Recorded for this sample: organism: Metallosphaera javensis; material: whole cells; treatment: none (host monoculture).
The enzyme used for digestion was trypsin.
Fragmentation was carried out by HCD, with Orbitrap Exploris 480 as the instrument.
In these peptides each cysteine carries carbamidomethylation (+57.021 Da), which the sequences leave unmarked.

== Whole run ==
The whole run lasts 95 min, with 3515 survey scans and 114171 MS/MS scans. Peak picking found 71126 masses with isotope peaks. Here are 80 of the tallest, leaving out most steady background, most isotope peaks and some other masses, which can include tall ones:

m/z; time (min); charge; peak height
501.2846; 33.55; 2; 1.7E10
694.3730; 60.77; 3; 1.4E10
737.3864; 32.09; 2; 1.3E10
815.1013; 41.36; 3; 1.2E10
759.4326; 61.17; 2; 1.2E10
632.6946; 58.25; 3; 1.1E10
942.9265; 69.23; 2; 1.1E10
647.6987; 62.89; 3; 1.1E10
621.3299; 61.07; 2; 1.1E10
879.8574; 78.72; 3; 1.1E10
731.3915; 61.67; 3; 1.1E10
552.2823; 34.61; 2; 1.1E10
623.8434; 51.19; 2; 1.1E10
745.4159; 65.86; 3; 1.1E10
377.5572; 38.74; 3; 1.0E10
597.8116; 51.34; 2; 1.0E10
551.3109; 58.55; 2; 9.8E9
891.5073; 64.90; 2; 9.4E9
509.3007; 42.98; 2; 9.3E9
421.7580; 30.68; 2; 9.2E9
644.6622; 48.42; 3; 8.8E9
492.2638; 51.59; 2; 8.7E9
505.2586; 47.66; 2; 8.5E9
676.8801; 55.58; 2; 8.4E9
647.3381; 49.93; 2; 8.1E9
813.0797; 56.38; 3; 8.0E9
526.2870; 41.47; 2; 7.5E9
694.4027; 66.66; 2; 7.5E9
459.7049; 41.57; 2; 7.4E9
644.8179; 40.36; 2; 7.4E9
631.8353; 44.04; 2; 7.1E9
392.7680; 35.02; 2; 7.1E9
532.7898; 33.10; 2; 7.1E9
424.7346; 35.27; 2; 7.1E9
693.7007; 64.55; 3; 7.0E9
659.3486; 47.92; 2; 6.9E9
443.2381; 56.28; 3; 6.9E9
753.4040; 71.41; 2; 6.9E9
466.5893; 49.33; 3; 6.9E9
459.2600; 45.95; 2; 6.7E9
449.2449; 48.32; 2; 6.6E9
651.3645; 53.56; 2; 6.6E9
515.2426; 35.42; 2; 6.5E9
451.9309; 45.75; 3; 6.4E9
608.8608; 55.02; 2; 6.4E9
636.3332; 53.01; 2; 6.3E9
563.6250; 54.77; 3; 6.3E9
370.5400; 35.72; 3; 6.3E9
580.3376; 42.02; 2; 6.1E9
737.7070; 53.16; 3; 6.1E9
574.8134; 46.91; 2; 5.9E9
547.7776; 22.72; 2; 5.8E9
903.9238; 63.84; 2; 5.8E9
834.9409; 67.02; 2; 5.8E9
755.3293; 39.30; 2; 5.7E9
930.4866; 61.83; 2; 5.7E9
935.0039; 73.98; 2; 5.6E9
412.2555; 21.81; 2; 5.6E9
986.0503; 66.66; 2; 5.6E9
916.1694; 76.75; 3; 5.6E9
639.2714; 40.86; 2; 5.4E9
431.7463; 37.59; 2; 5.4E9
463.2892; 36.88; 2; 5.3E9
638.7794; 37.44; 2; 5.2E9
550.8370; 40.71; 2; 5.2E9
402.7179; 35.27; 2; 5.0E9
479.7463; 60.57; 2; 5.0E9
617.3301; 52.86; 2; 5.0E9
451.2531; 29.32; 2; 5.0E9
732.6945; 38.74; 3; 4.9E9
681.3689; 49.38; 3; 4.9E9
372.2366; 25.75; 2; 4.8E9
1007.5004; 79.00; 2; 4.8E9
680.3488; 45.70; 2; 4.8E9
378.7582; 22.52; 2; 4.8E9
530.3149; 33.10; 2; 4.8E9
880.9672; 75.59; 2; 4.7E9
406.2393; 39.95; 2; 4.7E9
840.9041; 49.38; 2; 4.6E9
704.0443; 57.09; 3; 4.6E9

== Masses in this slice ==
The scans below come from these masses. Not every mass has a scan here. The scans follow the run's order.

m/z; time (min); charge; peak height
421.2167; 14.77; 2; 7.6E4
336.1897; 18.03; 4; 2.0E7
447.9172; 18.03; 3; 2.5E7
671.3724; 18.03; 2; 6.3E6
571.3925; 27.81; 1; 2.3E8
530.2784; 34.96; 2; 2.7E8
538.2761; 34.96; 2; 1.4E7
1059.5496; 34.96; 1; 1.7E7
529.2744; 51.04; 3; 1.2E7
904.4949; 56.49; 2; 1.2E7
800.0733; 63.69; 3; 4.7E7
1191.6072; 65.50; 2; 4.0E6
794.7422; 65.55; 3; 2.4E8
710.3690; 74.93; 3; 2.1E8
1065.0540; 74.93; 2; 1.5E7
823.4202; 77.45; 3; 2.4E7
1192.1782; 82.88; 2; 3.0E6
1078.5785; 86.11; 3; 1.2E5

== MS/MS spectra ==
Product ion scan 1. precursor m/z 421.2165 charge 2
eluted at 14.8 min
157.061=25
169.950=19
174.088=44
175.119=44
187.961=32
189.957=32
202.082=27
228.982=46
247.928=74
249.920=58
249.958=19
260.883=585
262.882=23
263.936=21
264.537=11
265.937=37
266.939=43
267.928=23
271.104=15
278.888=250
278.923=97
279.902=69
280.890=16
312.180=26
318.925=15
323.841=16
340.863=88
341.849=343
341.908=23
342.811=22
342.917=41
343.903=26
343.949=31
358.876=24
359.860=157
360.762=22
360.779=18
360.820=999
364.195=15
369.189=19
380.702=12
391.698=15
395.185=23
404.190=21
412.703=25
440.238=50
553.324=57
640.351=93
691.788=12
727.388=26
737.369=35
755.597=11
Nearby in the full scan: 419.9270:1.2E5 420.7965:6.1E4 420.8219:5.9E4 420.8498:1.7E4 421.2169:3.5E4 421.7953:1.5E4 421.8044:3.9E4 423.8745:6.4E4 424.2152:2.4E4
Assigned peaks: {"y5": 640.351, "y4": 553.324, "y3": 440.238, "y1": 175.119, "a2": 174.088, "b2": 202.082, "y2": 312.180, "y6": 727.388, "precursor-NH3^2": 412.703, "y6^2": 364.195, "b3-H2O": 271.104}
Best candidate: NSSLQHR [90%]

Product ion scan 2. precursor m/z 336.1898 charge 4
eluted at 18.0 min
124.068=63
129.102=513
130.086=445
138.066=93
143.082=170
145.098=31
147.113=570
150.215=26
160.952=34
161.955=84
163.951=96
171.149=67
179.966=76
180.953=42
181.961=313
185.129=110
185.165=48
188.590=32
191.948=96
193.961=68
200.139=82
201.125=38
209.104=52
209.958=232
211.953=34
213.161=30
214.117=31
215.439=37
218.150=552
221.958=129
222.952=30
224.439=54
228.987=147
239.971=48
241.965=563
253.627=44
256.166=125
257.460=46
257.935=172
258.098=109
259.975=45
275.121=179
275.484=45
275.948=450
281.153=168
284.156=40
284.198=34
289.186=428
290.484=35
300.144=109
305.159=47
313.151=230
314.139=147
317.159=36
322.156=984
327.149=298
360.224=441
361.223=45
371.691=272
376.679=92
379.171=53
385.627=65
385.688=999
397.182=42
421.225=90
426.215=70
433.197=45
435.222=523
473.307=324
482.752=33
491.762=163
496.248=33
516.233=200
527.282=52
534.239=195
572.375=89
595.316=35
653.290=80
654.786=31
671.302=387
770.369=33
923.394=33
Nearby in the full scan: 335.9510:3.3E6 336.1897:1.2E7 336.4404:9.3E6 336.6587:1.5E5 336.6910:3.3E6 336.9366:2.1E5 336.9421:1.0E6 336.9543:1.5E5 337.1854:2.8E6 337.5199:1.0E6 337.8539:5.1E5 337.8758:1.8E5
Assigned peaks: {"b7^2": 385.688, "y1": 147.113, "y2": 218.150, "b8^2": 435.222, "y1-H2O": 129.102, "y1-NH3": 130.086, "y4": 360.224, "y3": 289.186, "b6": 671.302, "y5": 473.307, "b6-H2O^2": 327.149, "b5-H2O": 516.233, "b5": 534.239, "b2": 275.121, "internal-AA": 143.082, "b9^2": 491.762, "internal-LAA": 256.166, "internal-LA": 185.129, "b2^2": 138.066, "b7-H2O^2": 376.679, "y6": 572.375, "y2-H2O": 200.139, "b6-H2O": 653.290, "b8-H2O^2": 426.215, "b6^3": 224.439, "b10^2": 527.282, "internal-VL-CO": 185.165, "b7^3": 257.460, "b4": 433.197, "internal-HTGT": 397.182, "y2-NH3": 201.125, "b8^3": 290.484, "internal-VLA": 284.198, "b7": 770.369, "b9-H2O^2": 482.752, "b3^2": 188.590, "y3^2": 145.098, "internal-AAA": 214.117, "internal-VL": 213.161}
Best candidate: HHTGTHVVLAAAK [99%]

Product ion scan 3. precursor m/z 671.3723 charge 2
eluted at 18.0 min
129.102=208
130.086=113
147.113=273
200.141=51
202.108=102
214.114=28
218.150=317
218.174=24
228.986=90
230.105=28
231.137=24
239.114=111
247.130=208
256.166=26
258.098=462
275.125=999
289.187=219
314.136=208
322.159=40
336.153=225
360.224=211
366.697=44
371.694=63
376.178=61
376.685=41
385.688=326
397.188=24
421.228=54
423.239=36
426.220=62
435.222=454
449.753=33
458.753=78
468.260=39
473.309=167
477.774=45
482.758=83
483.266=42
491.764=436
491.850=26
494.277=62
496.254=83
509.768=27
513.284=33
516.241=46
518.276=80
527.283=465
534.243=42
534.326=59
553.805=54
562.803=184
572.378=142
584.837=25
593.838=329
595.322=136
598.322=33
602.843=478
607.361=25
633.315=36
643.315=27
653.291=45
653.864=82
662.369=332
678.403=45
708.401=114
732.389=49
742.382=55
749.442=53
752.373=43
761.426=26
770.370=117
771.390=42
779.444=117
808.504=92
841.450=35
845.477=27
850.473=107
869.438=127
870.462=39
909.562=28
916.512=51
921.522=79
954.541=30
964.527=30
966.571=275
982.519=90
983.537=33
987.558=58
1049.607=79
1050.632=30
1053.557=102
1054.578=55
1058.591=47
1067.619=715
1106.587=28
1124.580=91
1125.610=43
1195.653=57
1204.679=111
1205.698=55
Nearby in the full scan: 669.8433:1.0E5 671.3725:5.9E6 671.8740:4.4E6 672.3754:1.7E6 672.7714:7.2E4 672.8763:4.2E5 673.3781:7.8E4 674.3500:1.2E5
The same neutral mass as scan 2, at another charge and at about the same time. The peaks in common include that scan's b9^2, b10^2, y1, y2, y3, y4, y5 and y6.
Assigned peaks: {"b2": 275.125, "y11": 1067.619, "y12^2": 602.843, "b10^2": 527.283, "b8^2": 435.222, "b9^2": 491.764, "precursor-H2O^2": 662.369, "y12-H2O^2": 593.838, "b7^2": 385.688, "y2": 218.150, "y10": 966.571, "y1": 147.113, "b6^2": 336.153, "y3": 289.187, "y4": 360.224, "y1-H2O": 129.102, "a2": 247.130, "b11^2": 562.803, "y5": 473.309, "y6": 572.378, "b8": 869.438, "b7": 770.370, "y1-NH3": 130.086, "internal-HT": 239.114, "y12": 1204.679, "b10": 1053.557, "y8": 808.504, "b9": 982.519, "b9-H2O^2": 482.758, "b10-H2O^2": 518.276, "y11-H2O": 1049.607, "b8-H2O^2": 426.220, "y2-H2O": 200.141, "b6-H2O": 653.291, "b5": 534.243, "b7-H2O^2": 376.685, "b12^2": 598.322, "b11-H2O": 1106.587, "internal-LAA": 256.166}
Best candidate: HHTGTHVVLAAAK [99%]

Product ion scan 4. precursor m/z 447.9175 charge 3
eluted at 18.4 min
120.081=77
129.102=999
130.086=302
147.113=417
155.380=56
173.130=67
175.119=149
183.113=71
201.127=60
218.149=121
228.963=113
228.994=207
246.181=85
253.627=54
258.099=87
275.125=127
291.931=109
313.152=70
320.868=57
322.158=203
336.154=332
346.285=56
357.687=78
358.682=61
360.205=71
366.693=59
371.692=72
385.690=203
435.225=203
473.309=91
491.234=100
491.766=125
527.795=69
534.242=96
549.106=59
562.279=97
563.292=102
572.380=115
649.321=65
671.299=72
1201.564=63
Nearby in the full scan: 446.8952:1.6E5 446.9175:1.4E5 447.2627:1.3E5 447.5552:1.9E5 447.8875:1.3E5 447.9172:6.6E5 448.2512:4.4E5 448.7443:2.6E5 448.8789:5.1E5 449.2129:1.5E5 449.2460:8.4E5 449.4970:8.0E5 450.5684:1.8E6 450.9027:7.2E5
The same neutral mass as scan 2, in a different charge state and at about the same time. The peaks in common include that scan's b6, b7^2, b8^2, b9^2, y1, y2, y5 and y6.
Assigned peaks: {"y1-H2O": 129.102, "y1": 147.113, "b6^2": 336.154, "y1-NH3": 130.086, "b8^2": 435.225, "b7^2": 385.690, "b2": 275.125, "b9^2": 491.766, "y2": 218.149, "y6": 572.380, "b5": 534.242, "y5": 473.309, "b6": 671.299, "y2-NH3": 201.127}
Best candidate: HHTGTHVVLAAAK [99%]

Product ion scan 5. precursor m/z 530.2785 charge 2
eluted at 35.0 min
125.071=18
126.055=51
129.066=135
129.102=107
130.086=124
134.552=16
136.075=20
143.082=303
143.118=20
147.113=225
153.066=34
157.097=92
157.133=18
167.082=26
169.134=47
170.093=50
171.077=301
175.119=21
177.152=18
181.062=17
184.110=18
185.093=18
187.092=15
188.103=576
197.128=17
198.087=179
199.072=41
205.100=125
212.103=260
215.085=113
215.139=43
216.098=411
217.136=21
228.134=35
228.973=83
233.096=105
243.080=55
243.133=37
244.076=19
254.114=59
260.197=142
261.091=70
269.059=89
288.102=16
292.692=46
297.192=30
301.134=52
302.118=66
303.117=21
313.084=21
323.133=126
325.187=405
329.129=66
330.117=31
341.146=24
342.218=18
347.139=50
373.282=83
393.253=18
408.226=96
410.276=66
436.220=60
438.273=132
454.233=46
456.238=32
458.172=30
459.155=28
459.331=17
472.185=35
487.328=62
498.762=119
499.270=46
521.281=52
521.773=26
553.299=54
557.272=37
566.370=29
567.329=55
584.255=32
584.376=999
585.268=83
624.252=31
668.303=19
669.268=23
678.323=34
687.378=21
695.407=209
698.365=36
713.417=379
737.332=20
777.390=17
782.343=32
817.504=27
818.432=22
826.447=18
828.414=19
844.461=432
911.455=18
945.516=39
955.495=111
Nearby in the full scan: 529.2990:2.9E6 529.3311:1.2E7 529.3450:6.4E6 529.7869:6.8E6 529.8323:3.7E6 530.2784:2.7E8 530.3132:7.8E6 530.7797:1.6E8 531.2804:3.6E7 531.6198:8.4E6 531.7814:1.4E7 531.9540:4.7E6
Assigned peaks: {"y5": 584.376, "a2": 188.103, "y7": 844.461, "b2": 216.098, "internal-PNL": 325.187, "y6": 713.417, "internal-PN": 212.103, "y1": 147.113, "y6-H2O": 695.407, "b2-H2O": 198.087, "y2": 260.197, "internal-PNLL": 438.273, "internal-EPN-H2O": 323.133, "internal-TM-CO": 205.100, "y1-NH3": 130.086, "internal-TM-H2O": 215.085, "y1-H2O": 129.102, "internal-TM": 233.096, "y3": 373.282, "internal-ME": 261.091, "b3-H2O": 329.129, "y4": 487.328, "internal-ME-H2O": 243.080, "b3": 347.139, "y5^2": 292.692, "internal-EPNL": 454.233, "b2-NH3": 199.072, "y8": 945.516, "internal-NL": 228.134, "internal-MEPN": 472.185, "b7-H2O": 782.343, "b4-H2O": 458.172, "b4-NH3": 459.155, "internal-EPN": 341.146, "b6-H2O": 669.268, "internal-PN-CO": 184.110, "y7-H2O": 826.447}
Best candidate: NTMEPNLLK [99%]

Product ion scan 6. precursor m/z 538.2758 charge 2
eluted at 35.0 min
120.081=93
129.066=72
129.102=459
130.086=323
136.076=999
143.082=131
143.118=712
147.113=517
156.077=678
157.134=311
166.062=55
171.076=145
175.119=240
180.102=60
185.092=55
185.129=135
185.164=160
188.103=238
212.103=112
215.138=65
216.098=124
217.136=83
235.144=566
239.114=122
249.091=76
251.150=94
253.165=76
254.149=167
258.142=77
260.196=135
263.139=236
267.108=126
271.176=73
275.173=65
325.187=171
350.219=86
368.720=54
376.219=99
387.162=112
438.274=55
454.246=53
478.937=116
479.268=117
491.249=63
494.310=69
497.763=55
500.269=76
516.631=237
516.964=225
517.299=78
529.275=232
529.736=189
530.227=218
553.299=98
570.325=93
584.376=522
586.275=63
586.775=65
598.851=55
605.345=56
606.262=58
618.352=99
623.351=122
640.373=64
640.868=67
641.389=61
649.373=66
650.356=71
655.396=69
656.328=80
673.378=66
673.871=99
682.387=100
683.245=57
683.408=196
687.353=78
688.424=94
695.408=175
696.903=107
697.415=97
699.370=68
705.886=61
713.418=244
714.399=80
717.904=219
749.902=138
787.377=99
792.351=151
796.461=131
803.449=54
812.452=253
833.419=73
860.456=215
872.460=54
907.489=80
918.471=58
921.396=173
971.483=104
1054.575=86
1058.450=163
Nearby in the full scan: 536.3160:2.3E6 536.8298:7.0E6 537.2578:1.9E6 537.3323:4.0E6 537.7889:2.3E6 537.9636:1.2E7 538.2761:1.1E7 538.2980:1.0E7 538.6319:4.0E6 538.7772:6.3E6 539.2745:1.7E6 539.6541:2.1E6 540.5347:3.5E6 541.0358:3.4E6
Relative to scan 5, this peptide measures about 15.99 Da heavier. Shared peaks include that scan's b2, y1, y2, y5 and y6. Moved by the same mass: that scan's y7 to 860.456.
Assigned peaks: {"y5": 584.376, "y1": 147.113, "y1-H2O": 129.102, "y1-NH3": 130.086, "y6": 713.418, "a2": 188.103, "precursor-H2O^2": 529.275, "y7": 860.456, "y6-H2O": 695.408, "y2": 260.196, "y7-CH4SO": 796.461, "b2": 216.098}
Best candidate: NTM[Oxidation]EPNLLK [99%]

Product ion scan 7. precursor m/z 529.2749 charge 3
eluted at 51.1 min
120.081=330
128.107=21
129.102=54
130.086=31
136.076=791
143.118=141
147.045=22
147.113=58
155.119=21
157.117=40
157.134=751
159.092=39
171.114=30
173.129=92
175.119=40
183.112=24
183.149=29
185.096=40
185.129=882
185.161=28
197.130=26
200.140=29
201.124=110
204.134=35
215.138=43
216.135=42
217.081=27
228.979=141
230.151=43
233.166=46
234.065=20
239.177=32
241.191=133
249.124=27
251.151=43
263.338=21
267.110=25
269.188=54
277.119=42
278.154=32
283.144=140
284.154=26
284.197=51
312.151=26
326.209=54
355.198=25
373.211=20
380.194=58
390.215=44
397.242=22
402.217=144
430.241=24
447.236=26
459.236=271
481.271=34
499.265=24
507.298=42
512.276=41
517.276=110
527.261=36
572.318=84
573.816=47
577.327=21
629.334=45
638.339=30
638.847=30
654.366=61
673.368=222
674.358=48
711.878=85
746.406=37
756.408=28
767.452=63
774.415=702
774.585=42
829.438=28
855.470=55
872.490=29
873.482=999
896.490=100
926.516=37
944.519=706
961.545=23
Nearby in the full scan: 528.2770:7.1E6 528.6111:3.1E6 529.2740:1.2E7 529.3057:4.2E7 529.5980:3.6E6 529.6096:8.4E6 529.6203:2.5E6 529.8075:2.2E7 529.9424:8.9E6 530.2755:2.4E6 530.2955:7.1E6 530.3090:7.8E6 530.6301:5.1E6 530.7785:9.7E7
Assigned peaks: {"immonium Y": 136.076, "immonium F": 120.081, "a2": 283.144, "y8^2": 517.276, "y7": 896.490, "y11^2": 711.878, "y6": 767.452, "y5": 654.366, "internal-ELH": 380.194, "y1": 147.113, "y1-H2O": 129.102, "y9^2": 573.816, "y10-H2O^2": 629.334, "y4": 507.298, "internal-FELH": 527.261, "y2": 278.154, "y1-NH3": 130.086, "y10^2": 638.339}
Best candidate: YFELHEIFSK[Methyl]MK [75%]

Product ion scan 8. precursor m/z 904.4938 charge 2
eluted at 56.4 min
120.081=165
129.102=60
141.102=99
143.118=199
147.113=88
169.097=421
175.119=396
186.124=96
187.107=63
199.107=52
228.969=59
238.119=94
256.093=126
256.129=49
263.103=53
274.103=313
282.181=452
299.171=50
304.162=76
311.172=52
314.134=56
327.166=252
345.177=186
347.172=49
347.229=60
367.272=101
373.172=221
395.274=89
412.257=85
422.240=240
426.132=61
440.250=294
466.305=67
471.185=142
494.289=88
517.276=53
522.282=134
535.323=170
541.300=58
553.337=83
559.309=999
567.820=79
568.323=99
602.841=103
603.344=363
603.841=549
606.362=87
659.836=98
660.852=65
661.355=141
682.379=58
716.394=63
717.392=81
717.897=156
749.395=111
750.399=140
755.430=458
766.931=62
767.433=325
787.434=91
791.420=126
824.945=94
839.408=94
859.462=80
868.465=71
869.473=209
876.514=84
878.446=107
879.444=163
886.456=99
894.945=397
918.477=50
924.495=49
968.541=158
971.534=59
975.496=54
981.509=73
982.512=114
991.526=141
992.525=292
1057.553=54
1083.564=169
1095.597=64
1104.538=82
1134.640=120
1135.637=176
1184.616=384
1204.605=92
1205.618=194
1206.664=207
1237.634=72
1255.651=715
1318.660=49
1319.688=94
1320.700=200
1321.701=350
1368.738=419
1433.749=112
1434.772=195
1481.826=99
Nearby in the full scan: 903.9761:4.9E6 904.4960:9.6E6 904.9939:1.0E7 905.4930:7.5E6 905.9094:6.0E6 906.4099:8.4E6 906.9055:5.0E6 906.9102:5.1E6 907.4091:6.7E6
Assigned peaks: {"y5": 559.309, "y12": 1255.651, "y7": 755.430, "internal-PAL": 282.181, "y13": 1368.738, "y11": 1184.616, "b5": 440.250, "b4": 327.166, "b5-H2O": 422.240, "y8": 869.473, "b6-H2O": 535.323, "y10": 1083.564, "y9": 968.541, "y14": 1481.826, "b3-H2O": 238.119, "y1": 147.113, "b7-H2O": 606.362, "a5": 412.257, "b6": 553.337, "y12-H2O": 1237.634, "internal-PALIA": 466.305, "y3": 347.229, "y1-H2O": 129.102, "y5-H2O": 541.300, "internal-PDT": 314.134, "internal-VNP": 311.172, "a4": 299.171, "b3": 256.129}
Best candidate: GTPALIATDVNPVPDTVK [99%]

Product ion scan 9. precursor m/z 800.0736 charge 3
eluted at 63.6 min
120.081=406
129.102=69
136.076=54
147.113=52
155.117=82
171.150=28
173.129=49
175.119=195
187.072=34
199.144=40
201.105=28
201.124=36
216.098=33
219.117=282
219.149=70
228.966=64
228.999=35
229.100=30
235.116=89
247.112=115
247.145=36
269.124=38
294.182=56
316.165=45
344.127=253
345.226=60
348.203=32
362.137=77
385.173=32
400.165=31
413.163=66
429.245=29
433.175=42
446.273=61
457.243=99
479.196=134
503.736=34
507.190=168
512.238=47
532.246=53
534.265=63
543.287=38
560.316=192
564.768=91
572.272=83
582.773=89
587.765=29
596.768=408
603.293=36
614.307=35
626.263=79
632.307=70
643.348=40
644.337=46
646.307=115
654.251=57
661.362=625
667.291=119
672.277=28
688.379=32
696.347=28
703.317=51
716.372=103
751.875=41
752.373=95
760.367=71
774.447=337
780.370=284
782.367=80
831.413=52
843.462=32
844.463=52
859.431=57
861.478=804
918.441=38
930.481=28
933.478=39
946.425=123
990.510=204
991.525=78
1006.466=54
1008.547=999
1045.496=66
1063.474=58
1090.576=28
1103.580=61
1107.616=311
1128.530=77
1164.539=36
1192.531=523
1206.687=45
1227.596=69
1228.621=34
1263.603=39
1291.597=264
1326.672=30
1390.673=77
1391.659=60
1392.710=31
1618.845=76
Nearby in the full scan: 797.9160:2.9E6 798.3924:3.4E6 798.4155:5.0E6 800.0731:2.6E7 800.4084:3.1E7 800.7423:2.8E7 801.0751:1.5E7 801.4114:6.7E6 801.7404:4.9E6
Assigned peaks: {"y9": 1008.547, "y8": 861.478, "y6": 661.362, "b11": 1192.531, "b11^2": 596.768, "immonium F": 120.081, "y7": 774.447, "y10": 1107.616, "b7": 780.370, "a2": 219.117, "b12": 1291.597, "b3-H2O": 344.127, "y1": 175.119, "y5": 560.316, "b6": 667.291, "b12^2": 646.307, "b2": 247.112, "b7-CH4SO": 716.372, "a7": 752.373, "y9-NH3": 991.525, "b3": 362.137, "b11-CH4SO": 1128.530, "b13": 1390.673, "y15": 1618.845, "b14-H2O^2": 760.367, "internal-VF-CO": 219.149, "b12-CH4SO": 1227.596, "internal-PEGE": 413.163, "y4": 446.273, "y3": 345.226, "b9": 1006.466, "b10^2": 532.246, "internal-SI-CO": 173.129, "internal-PEGEV": 512.238, "y6-NH3": 644.337, "y11": 1206.687, "b4": 433.175, "y6-H2O": 643.348, "internal-VV": 199.144, "a12": 1263.603, "y5-NH3": 543.287, "internal-VF": 247.145, "internal-SI": 201.124, "a11": 1164.539, "b6-CH4SO": 603.293, "b9^2": 503.736, "internal-DA": 187.072, "internal-TN": 216.098, "y8-H2O": 843.462, "internal-PHL": 348.203, "b13-CH4SO": 1326.672, "b2-H2O": 229.100, "y4-NH3": 429.245, "b11-H2O^2": 587.765, "internal-VV-CO": 171.150}
Best candidate: M[Oxidation]VDAPHLPEGEVVFSITNTGIR [99%]

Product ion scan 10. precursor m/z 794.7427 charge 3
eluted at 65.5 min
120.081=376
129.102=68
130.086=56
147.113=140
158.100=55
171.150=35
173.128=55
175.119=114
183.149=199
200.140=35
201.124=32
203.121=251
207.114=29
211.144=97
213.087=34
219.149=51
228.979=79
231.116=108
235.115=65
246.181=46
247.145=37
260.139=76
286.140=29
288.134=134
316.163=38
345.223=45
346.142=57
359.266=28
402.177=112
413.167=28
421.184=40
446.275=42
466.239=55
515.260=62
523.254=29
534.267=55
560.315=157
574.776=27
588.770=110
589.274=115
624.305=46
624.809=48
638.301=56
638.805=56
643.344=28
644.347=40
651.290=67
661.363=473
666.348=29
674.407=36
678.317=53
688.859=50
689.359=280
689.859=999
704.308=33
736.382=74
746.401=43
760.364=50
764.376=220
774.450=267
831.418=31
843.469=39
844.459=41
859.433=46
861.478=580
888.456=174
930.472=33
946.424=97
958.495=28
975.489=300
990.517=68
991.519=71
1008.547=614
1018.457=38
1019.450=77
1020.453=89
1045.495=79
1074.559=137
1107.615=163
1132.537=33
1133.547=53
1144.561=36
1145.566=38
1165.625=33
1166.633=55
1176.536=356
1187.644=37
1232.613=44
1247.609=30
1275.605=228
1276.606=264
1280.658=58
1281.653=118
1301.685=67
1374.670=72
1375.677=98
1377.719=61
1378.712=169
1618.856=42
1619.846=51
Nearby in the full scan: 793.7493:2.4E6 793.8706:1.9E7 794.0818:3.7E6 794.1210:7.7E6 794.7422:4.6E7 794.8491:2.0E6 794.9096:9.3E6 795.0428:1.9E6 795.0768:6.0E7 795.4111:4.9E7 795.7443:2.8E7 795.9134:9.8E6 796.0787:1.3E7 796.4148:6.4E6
Relative to scan 9, the neutral mass is about 15.99 Da lighter. Recurring here: scan 9's y4, y5, y6, y7, y8, y9, y10 and y15. Moved by the same mass: that scan's b2 to 231.116, b3 to 346.142, b6 to 651.290, b7 to 764.376, b11 to 1176.536.
Assigned peaks: {"y9": 1008.547, "y8": 861.478, "y6": 661.363, "immonium F": 120.081, "b11": 1176.536, "y7": 774.450, "b12+i": 1276.606, "a2": 203.121, "b12": 1275.605, "b7": 764.376, "internal-LP-CO": 183.149, "y10": 1107.615, "y5": 560.315, "b11^2+i": 589.274, "y1": 175.119, "b11^2": 588.770, "b2": 231.116, "b13+i": 1375.677, "internal-LP": 211.144, "a7": 736.382, "b13": 1374.670, "y9-NH3": 991.519, "b6": 651.290, "b3": 346.142, "b12^2+i": 638.805, "b12^2": 638.301, "internal-SI-CO": 173.128, "y15+i": 1619.846, "internal-VF-CO": 219.149, "y3": 345.223, "y15": 1618.856, "y4": 446.275, "y8-NH3": 844.459, "internal-DAPH": 421.184, "y8-H2O": 843.469, "internal-VF": 247.145, "internal-SI": 201.124, "a12": 1247.609, "internal-VDA": 286.140, "internal-PEGE": 413.167}
Best candidate: MVDAPHLPEGEVVFSITNTGIR [99%]
Likely co-fragmented peptide: TWNLVSPLPDAYGR [z=2] - b2 288.134, b3 402.177, y4 466.239, b4 515.260, y6 678.317, y8 888.456, y9 975.489, y10 1074.559, y11 1187.644, y12 1301.685

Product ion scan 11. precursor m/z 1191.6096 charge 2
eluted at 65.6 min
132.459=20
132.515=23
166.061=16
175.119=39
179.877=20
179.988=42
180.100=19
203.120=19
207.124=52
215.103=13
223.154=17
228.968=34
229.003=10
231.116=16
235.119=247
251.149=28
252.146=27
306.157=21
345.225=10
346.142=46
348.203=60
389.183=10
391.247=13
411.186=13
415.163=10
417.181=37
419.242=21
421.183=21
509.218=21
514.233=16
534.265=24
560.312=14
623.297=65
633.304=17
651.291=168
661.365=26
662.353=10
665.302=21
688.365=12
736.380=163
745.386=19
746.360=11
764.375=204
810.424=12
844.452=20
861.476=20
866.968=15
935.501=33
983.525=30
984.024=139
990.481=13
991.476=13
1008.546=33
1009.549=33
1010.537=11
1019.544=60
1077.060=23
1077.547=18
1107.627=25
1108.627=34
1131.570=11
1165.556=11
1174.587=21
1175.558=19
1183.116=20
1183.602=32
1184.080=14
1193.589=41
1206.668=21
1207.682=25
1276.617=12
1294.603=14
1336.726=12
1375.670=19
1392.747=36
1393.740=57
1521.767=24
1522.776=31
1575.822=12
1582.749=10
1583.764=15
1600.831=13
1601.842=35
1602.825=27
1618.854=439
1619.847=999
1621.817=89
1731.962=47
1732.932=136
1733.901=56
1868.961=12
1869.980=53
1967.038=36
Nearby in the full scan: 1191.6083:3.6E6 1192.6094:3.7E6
Same neutral mass as scan 10, at another charge and at about the same time. The peaks in common include that scan's y1, y3, y5, y6, y8, y9, y10 and y15.
Assigned peaks: {"y15": 1618.854, "b7": 764.375, "b6": 651.291, "a7": 736.380, "a6": 623.297, "internal-PHL": 348.203, "y13+i": 1393.740, "b3": 346.142, "y1": 175.119, "b4": 417.181, "y13": 1392.747, "y15-NH3": 1601.842, "y10+i": 1108.627, "y9+i": 1009.549, "y9": 1008.546, "y18^2": 983.525, "y6": 661.365, "y10": 1107.627, "internal-APH": 306.157, "internal-APHL": 419.242, "y11": 1206.668, "internal-DAPH": 421.183, "y8-NH3": 844.452, "y8": 861.476, "a2": 203.120, "b2": 231.116, "b5": 514.233, "y5": 560.312, "y15-H2O": 1600.831, "b9+i": 991.476, "b9": 990.481, "y13-NH3^2": 688.365, "y17": 1868.961, "b7-H2O": 746.360, "y19-NH3^2": 1010.537, "y3": 345.225, "a4": 389.183}
Best candidate: MVDAPHLPEGEVVFSITNTGIR [99%]

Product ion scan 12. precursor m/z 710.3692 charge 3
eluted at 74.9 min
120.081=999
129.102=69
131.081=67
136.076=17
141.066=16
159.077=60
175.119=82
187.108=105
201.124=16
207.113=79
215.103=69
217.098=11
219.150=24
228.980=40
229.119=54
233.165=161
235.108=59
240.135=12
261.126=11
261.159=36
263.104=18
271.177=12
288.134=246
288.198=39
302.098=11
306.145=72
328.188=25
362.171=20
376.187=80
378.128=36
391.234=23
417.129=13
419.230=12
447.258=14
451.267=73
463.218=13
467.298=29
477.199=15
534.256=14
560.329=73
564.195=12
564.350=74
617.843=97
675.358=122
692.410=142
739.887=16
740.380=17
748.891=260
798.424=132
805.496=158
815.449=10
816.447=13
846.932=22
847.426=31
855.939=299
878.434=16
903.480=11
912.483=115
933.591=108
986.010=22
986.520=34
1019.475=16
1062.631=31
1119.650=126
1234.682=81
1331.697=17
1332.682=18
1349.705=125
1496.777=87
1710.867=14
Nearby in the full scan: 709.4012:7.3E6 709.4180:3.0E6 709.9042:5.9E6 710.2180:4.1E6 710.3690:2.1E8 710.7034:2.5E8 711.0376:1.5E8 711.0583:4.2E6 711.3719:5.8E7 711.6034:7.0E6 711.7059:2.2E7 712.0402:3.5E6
Assigned peaks: {"immonium F": 120.081, "y12^2": 748.891, "b3-H2O": 288.134, "internal-IF-CO": 233.165, "y6": 805.496, "y5": 692.410, "y9": 1119.650, "y11": 1349.705, "y11^2": 675.358, "y15^2": 912.483, "y7": 933.591, "internal-VD-CO": 187.108, "y10^2": 617.843, "y12": 1496.777, "y1": 175.119, "y10": 1234.682, "internal-DIF": 376.187, "internal-SF-CO": 207.113, "y4": 564.350, "y9^2": 560.329, "y3": 451.267, "b3": 306.145, "internal-VD": 215.103, "a2": 131.081, "b2": 159.077, "internal-SF": 235.108, "internal-DI": 229.119, "internal-IF": 261.159, "internal-FDD": 378.128, "y16^2+i": 986.520, "y8": 1062.631, "y7^2": 467.298, "internal-VDI": 328.188, "y16^2": 986.010, "internal-FVD": 362.171, "y11-NH3": 1332.682, "internal-FD": 263.104, "y12-NH3^2": 740.380, "y11-H2O": 1331.697, "immonium Y": 136.076, "internal-DI-CO": 201.124, "y12-H2O^2": 739.887, "b2-H2O": 141.066, "internal-DDGE": 417.129, "y2-NH3": 271.177, "internal-DGE": 302.098, "y15-H2O^2": 903.480, "internal-SF-H2O": 217.098}
Best candidate: ASFVDIFDDGEKLQLYLR [99%]

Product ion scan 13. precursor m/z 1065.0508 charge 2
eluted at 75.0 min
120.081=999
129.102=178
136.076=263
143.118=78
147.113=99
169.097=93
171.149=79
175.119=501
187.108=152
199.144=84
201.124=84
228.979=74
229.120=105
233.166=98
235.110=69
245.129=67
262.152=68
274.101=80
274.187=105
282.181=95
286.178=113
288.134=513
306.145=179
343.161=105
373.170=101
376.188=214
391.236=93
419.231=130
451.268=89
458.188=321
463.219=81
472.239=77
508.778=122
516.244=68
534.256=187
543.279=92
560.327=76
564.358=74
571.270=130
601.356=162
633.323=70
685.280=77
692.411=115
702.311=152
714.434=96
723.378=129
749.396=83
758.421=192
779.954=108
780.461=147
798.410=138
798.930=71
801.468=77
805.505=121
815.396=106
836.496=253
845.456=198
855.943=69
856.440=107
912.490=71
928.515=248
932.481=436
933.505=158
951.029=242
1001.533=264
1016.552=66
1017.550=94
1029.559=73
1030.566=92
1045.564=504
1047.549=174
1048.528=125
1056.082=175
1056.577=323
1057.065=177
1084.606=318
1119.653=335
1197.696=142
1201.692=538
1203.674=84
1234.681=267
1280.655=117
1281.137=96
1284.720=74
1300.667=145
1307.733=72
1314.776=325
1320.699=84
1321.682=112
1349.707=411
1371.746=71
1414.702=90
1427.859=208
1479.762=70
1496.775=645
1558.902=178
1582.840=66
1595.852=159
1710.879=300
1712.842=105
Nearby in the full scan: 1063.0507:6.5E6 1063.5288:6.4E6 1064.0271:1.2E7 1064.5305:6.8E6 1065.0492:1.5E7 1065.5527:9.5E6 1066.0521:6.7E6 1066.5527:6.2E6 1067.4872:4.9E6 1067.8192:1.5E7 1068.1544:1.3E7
Same neutral mass as scan 12, in a different charge state and at about the same time. Recurring here: scan 12's y5, y6, y9, y9^2, y10, y11, y12 and y15^2.
Assigned peaks: {"immonium F": 120.081, "y12": 1496.775, "b3-H2O": 288.134, "y1": 175.119, "y11": 1349.707, "y9": 1119.653, "y10": 1234.681, "immonium Y": 136.076, "internal-DIF": 376.188, "b3": 306.145, "y6": 805.505, "y5": 692.411, "y3": 451.268, "y9^2": 560.327, "y4": 564.358, "y15^2": 912.490, "b6": 633.323, "y12-NH3": 1479.762}
Best candidate: ASFVDIFDDGEKLQLYLR [99%]

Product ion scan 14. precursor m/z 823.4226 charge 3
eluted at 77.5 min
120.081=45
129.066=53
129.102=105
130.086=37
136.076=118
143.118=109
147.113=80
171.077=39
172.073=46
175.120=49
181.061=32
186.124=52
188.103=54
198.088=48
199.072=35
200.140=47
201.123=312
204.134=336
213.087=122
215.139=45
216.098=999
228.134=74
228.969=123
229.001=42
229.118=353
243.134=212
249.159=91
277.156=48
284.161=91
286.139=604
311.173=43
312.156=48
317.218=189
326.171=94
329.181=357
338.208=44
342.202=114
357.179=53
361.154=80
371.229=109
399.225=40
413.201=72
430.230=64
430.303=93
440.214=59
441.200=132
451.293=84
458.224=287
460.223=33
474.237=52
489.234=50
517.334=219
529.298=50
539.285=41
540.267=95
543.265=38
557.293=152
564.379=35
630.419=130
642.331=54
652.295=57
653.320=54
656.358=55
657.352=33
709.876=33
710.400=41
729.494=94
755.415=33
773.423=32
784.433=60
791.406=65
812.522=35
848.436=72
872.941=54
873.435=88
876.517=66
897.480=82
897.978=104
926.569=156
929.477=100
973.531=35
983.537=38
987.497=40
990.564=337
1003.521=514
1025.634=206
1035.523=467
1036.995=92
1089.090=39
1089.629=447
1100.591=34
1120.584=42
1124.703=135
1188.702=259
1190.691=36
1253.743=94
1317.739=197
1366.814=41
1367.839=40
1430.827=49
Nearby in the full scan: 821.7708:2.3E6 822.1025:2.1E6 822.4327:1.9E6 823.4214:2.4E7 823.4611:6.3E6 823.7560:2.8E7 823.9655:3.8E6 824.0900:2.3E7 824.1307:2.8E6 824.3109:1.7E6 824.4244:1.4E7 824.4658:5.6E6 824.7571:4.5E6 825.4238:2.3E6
Assigned peaks: {"b3": 286.139, "y18-CH4SO^2": 1003.521, "y18^2": 1035.523, "b2": 229.118, "a2": 201.123, "immonium Y": 136.076, "a4": 371.229, "y16-CH4SO^2+i": 897.978, "y16^2": 929.477, "internal-IPD": 326.171, "y15^2+i": 873.435, "y16-CH4SO^2": 897.480, "y7": 848.436, "y14^2": 791.406, "internal-PDIYY": 652.295, "y15^2": 872.941, "internal-GLAD": 357.179, "internal-PDIY": 489.234, "y1": 175.120, "y20^2": 1120.584, "b4": 399.225, "y13^2": 709.876}
Best candidate: DLGIPDIYYITGLADALGEM[Oxidation]RR [90%]

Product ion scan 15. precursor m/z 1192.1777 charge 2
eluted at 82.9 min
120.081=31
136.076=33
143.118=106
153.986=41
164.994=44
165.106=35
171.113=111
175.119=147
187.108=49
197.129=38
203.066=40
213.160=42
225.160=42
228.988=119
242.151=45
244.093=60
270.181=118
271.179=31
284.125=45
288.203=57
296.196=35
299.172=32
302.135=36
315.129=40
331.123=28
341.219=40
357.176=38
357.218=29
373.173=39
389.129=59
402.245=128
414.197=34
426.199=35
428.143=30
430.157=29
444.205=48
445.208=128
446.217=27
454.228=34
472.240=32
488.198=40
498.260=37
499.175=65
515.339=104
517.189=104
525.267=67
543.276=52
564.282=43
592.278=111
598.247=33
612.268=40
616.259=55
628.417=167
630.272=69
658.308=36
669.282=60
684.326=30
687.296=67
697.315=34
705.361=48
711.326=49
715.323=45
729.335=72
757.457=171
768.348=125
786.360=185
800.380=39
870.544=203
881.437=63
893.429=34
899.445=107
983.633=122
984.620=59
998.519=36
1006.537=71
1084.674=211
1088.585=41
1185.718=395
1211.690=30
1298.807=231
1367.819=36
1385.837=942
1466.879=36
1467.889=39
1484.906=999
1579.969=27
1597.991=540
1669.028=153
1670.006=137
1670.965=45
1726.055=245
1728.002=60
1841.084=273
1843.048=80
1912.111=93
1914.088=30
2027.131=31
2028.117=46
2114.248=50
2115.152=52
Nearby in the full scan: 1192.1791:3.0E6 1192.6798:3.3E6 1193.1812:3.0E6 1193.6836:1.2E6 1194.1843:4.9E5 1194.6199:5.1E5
Assigned peaks: -
Best candidate: unknown

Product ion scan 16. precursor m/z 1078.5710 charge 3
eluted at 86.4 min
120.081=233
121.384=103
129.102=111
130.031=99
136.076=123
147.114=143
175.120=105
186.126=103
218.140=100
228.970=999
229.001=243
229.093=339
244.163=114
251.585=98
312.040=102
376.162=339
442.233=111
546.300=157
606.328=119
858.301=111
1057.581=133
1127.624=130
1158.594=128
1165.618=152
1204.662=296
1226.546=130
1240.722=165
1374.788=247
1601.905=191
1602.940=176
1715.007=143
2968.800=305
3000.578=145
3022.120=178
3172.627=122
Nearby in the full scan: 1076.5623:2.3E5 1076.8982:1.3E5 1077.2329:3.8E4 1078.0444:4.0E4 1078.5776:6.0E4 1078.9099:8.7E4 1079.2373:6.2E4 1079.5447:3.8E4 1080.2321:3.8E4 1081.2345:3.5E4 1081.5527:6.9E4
Assigned peaks: -
Best candidate: not identified

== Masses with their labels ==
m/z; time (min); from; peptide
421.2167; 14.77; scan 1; NSSLQHR
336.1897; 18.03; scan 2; HHTGTHVVLAAAK
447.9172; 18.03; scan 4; HHTGTHVVLAAAK
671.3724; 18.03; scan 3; HHTGTHVVLAAAK
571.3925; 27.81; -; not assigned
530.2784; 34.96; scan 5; NTMEPNLLK
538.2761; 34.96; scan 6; NTM[Oxidation]EPNLLK
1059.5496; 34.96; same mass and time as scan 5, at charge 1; NTMEPNLLK
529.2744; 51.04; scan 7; YFELHEIFSK[Methyl]MK (uncertain)
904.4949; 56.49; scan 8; GTPALIATDVNPVPDTVK
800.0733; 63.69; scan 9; M[Oxidation]VDAPHLPEGEVVFSITNTGIR
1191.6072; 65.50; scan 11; MVDAPHLPEGEVVFSITNTGIR
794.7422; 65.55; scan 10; MVDAPHLPEGEVVFSITNTGIR
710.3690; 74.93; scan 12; ASFVDIFDDGEKLQLYLR
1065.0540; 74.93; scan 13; ASFVDIFDDGEKLQLYLR
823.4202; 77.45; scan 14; DLGIPDIYYITGLADALGEM[Oxidation]RR
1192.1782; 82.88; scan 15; not assigned
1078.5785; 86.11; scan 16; not assigned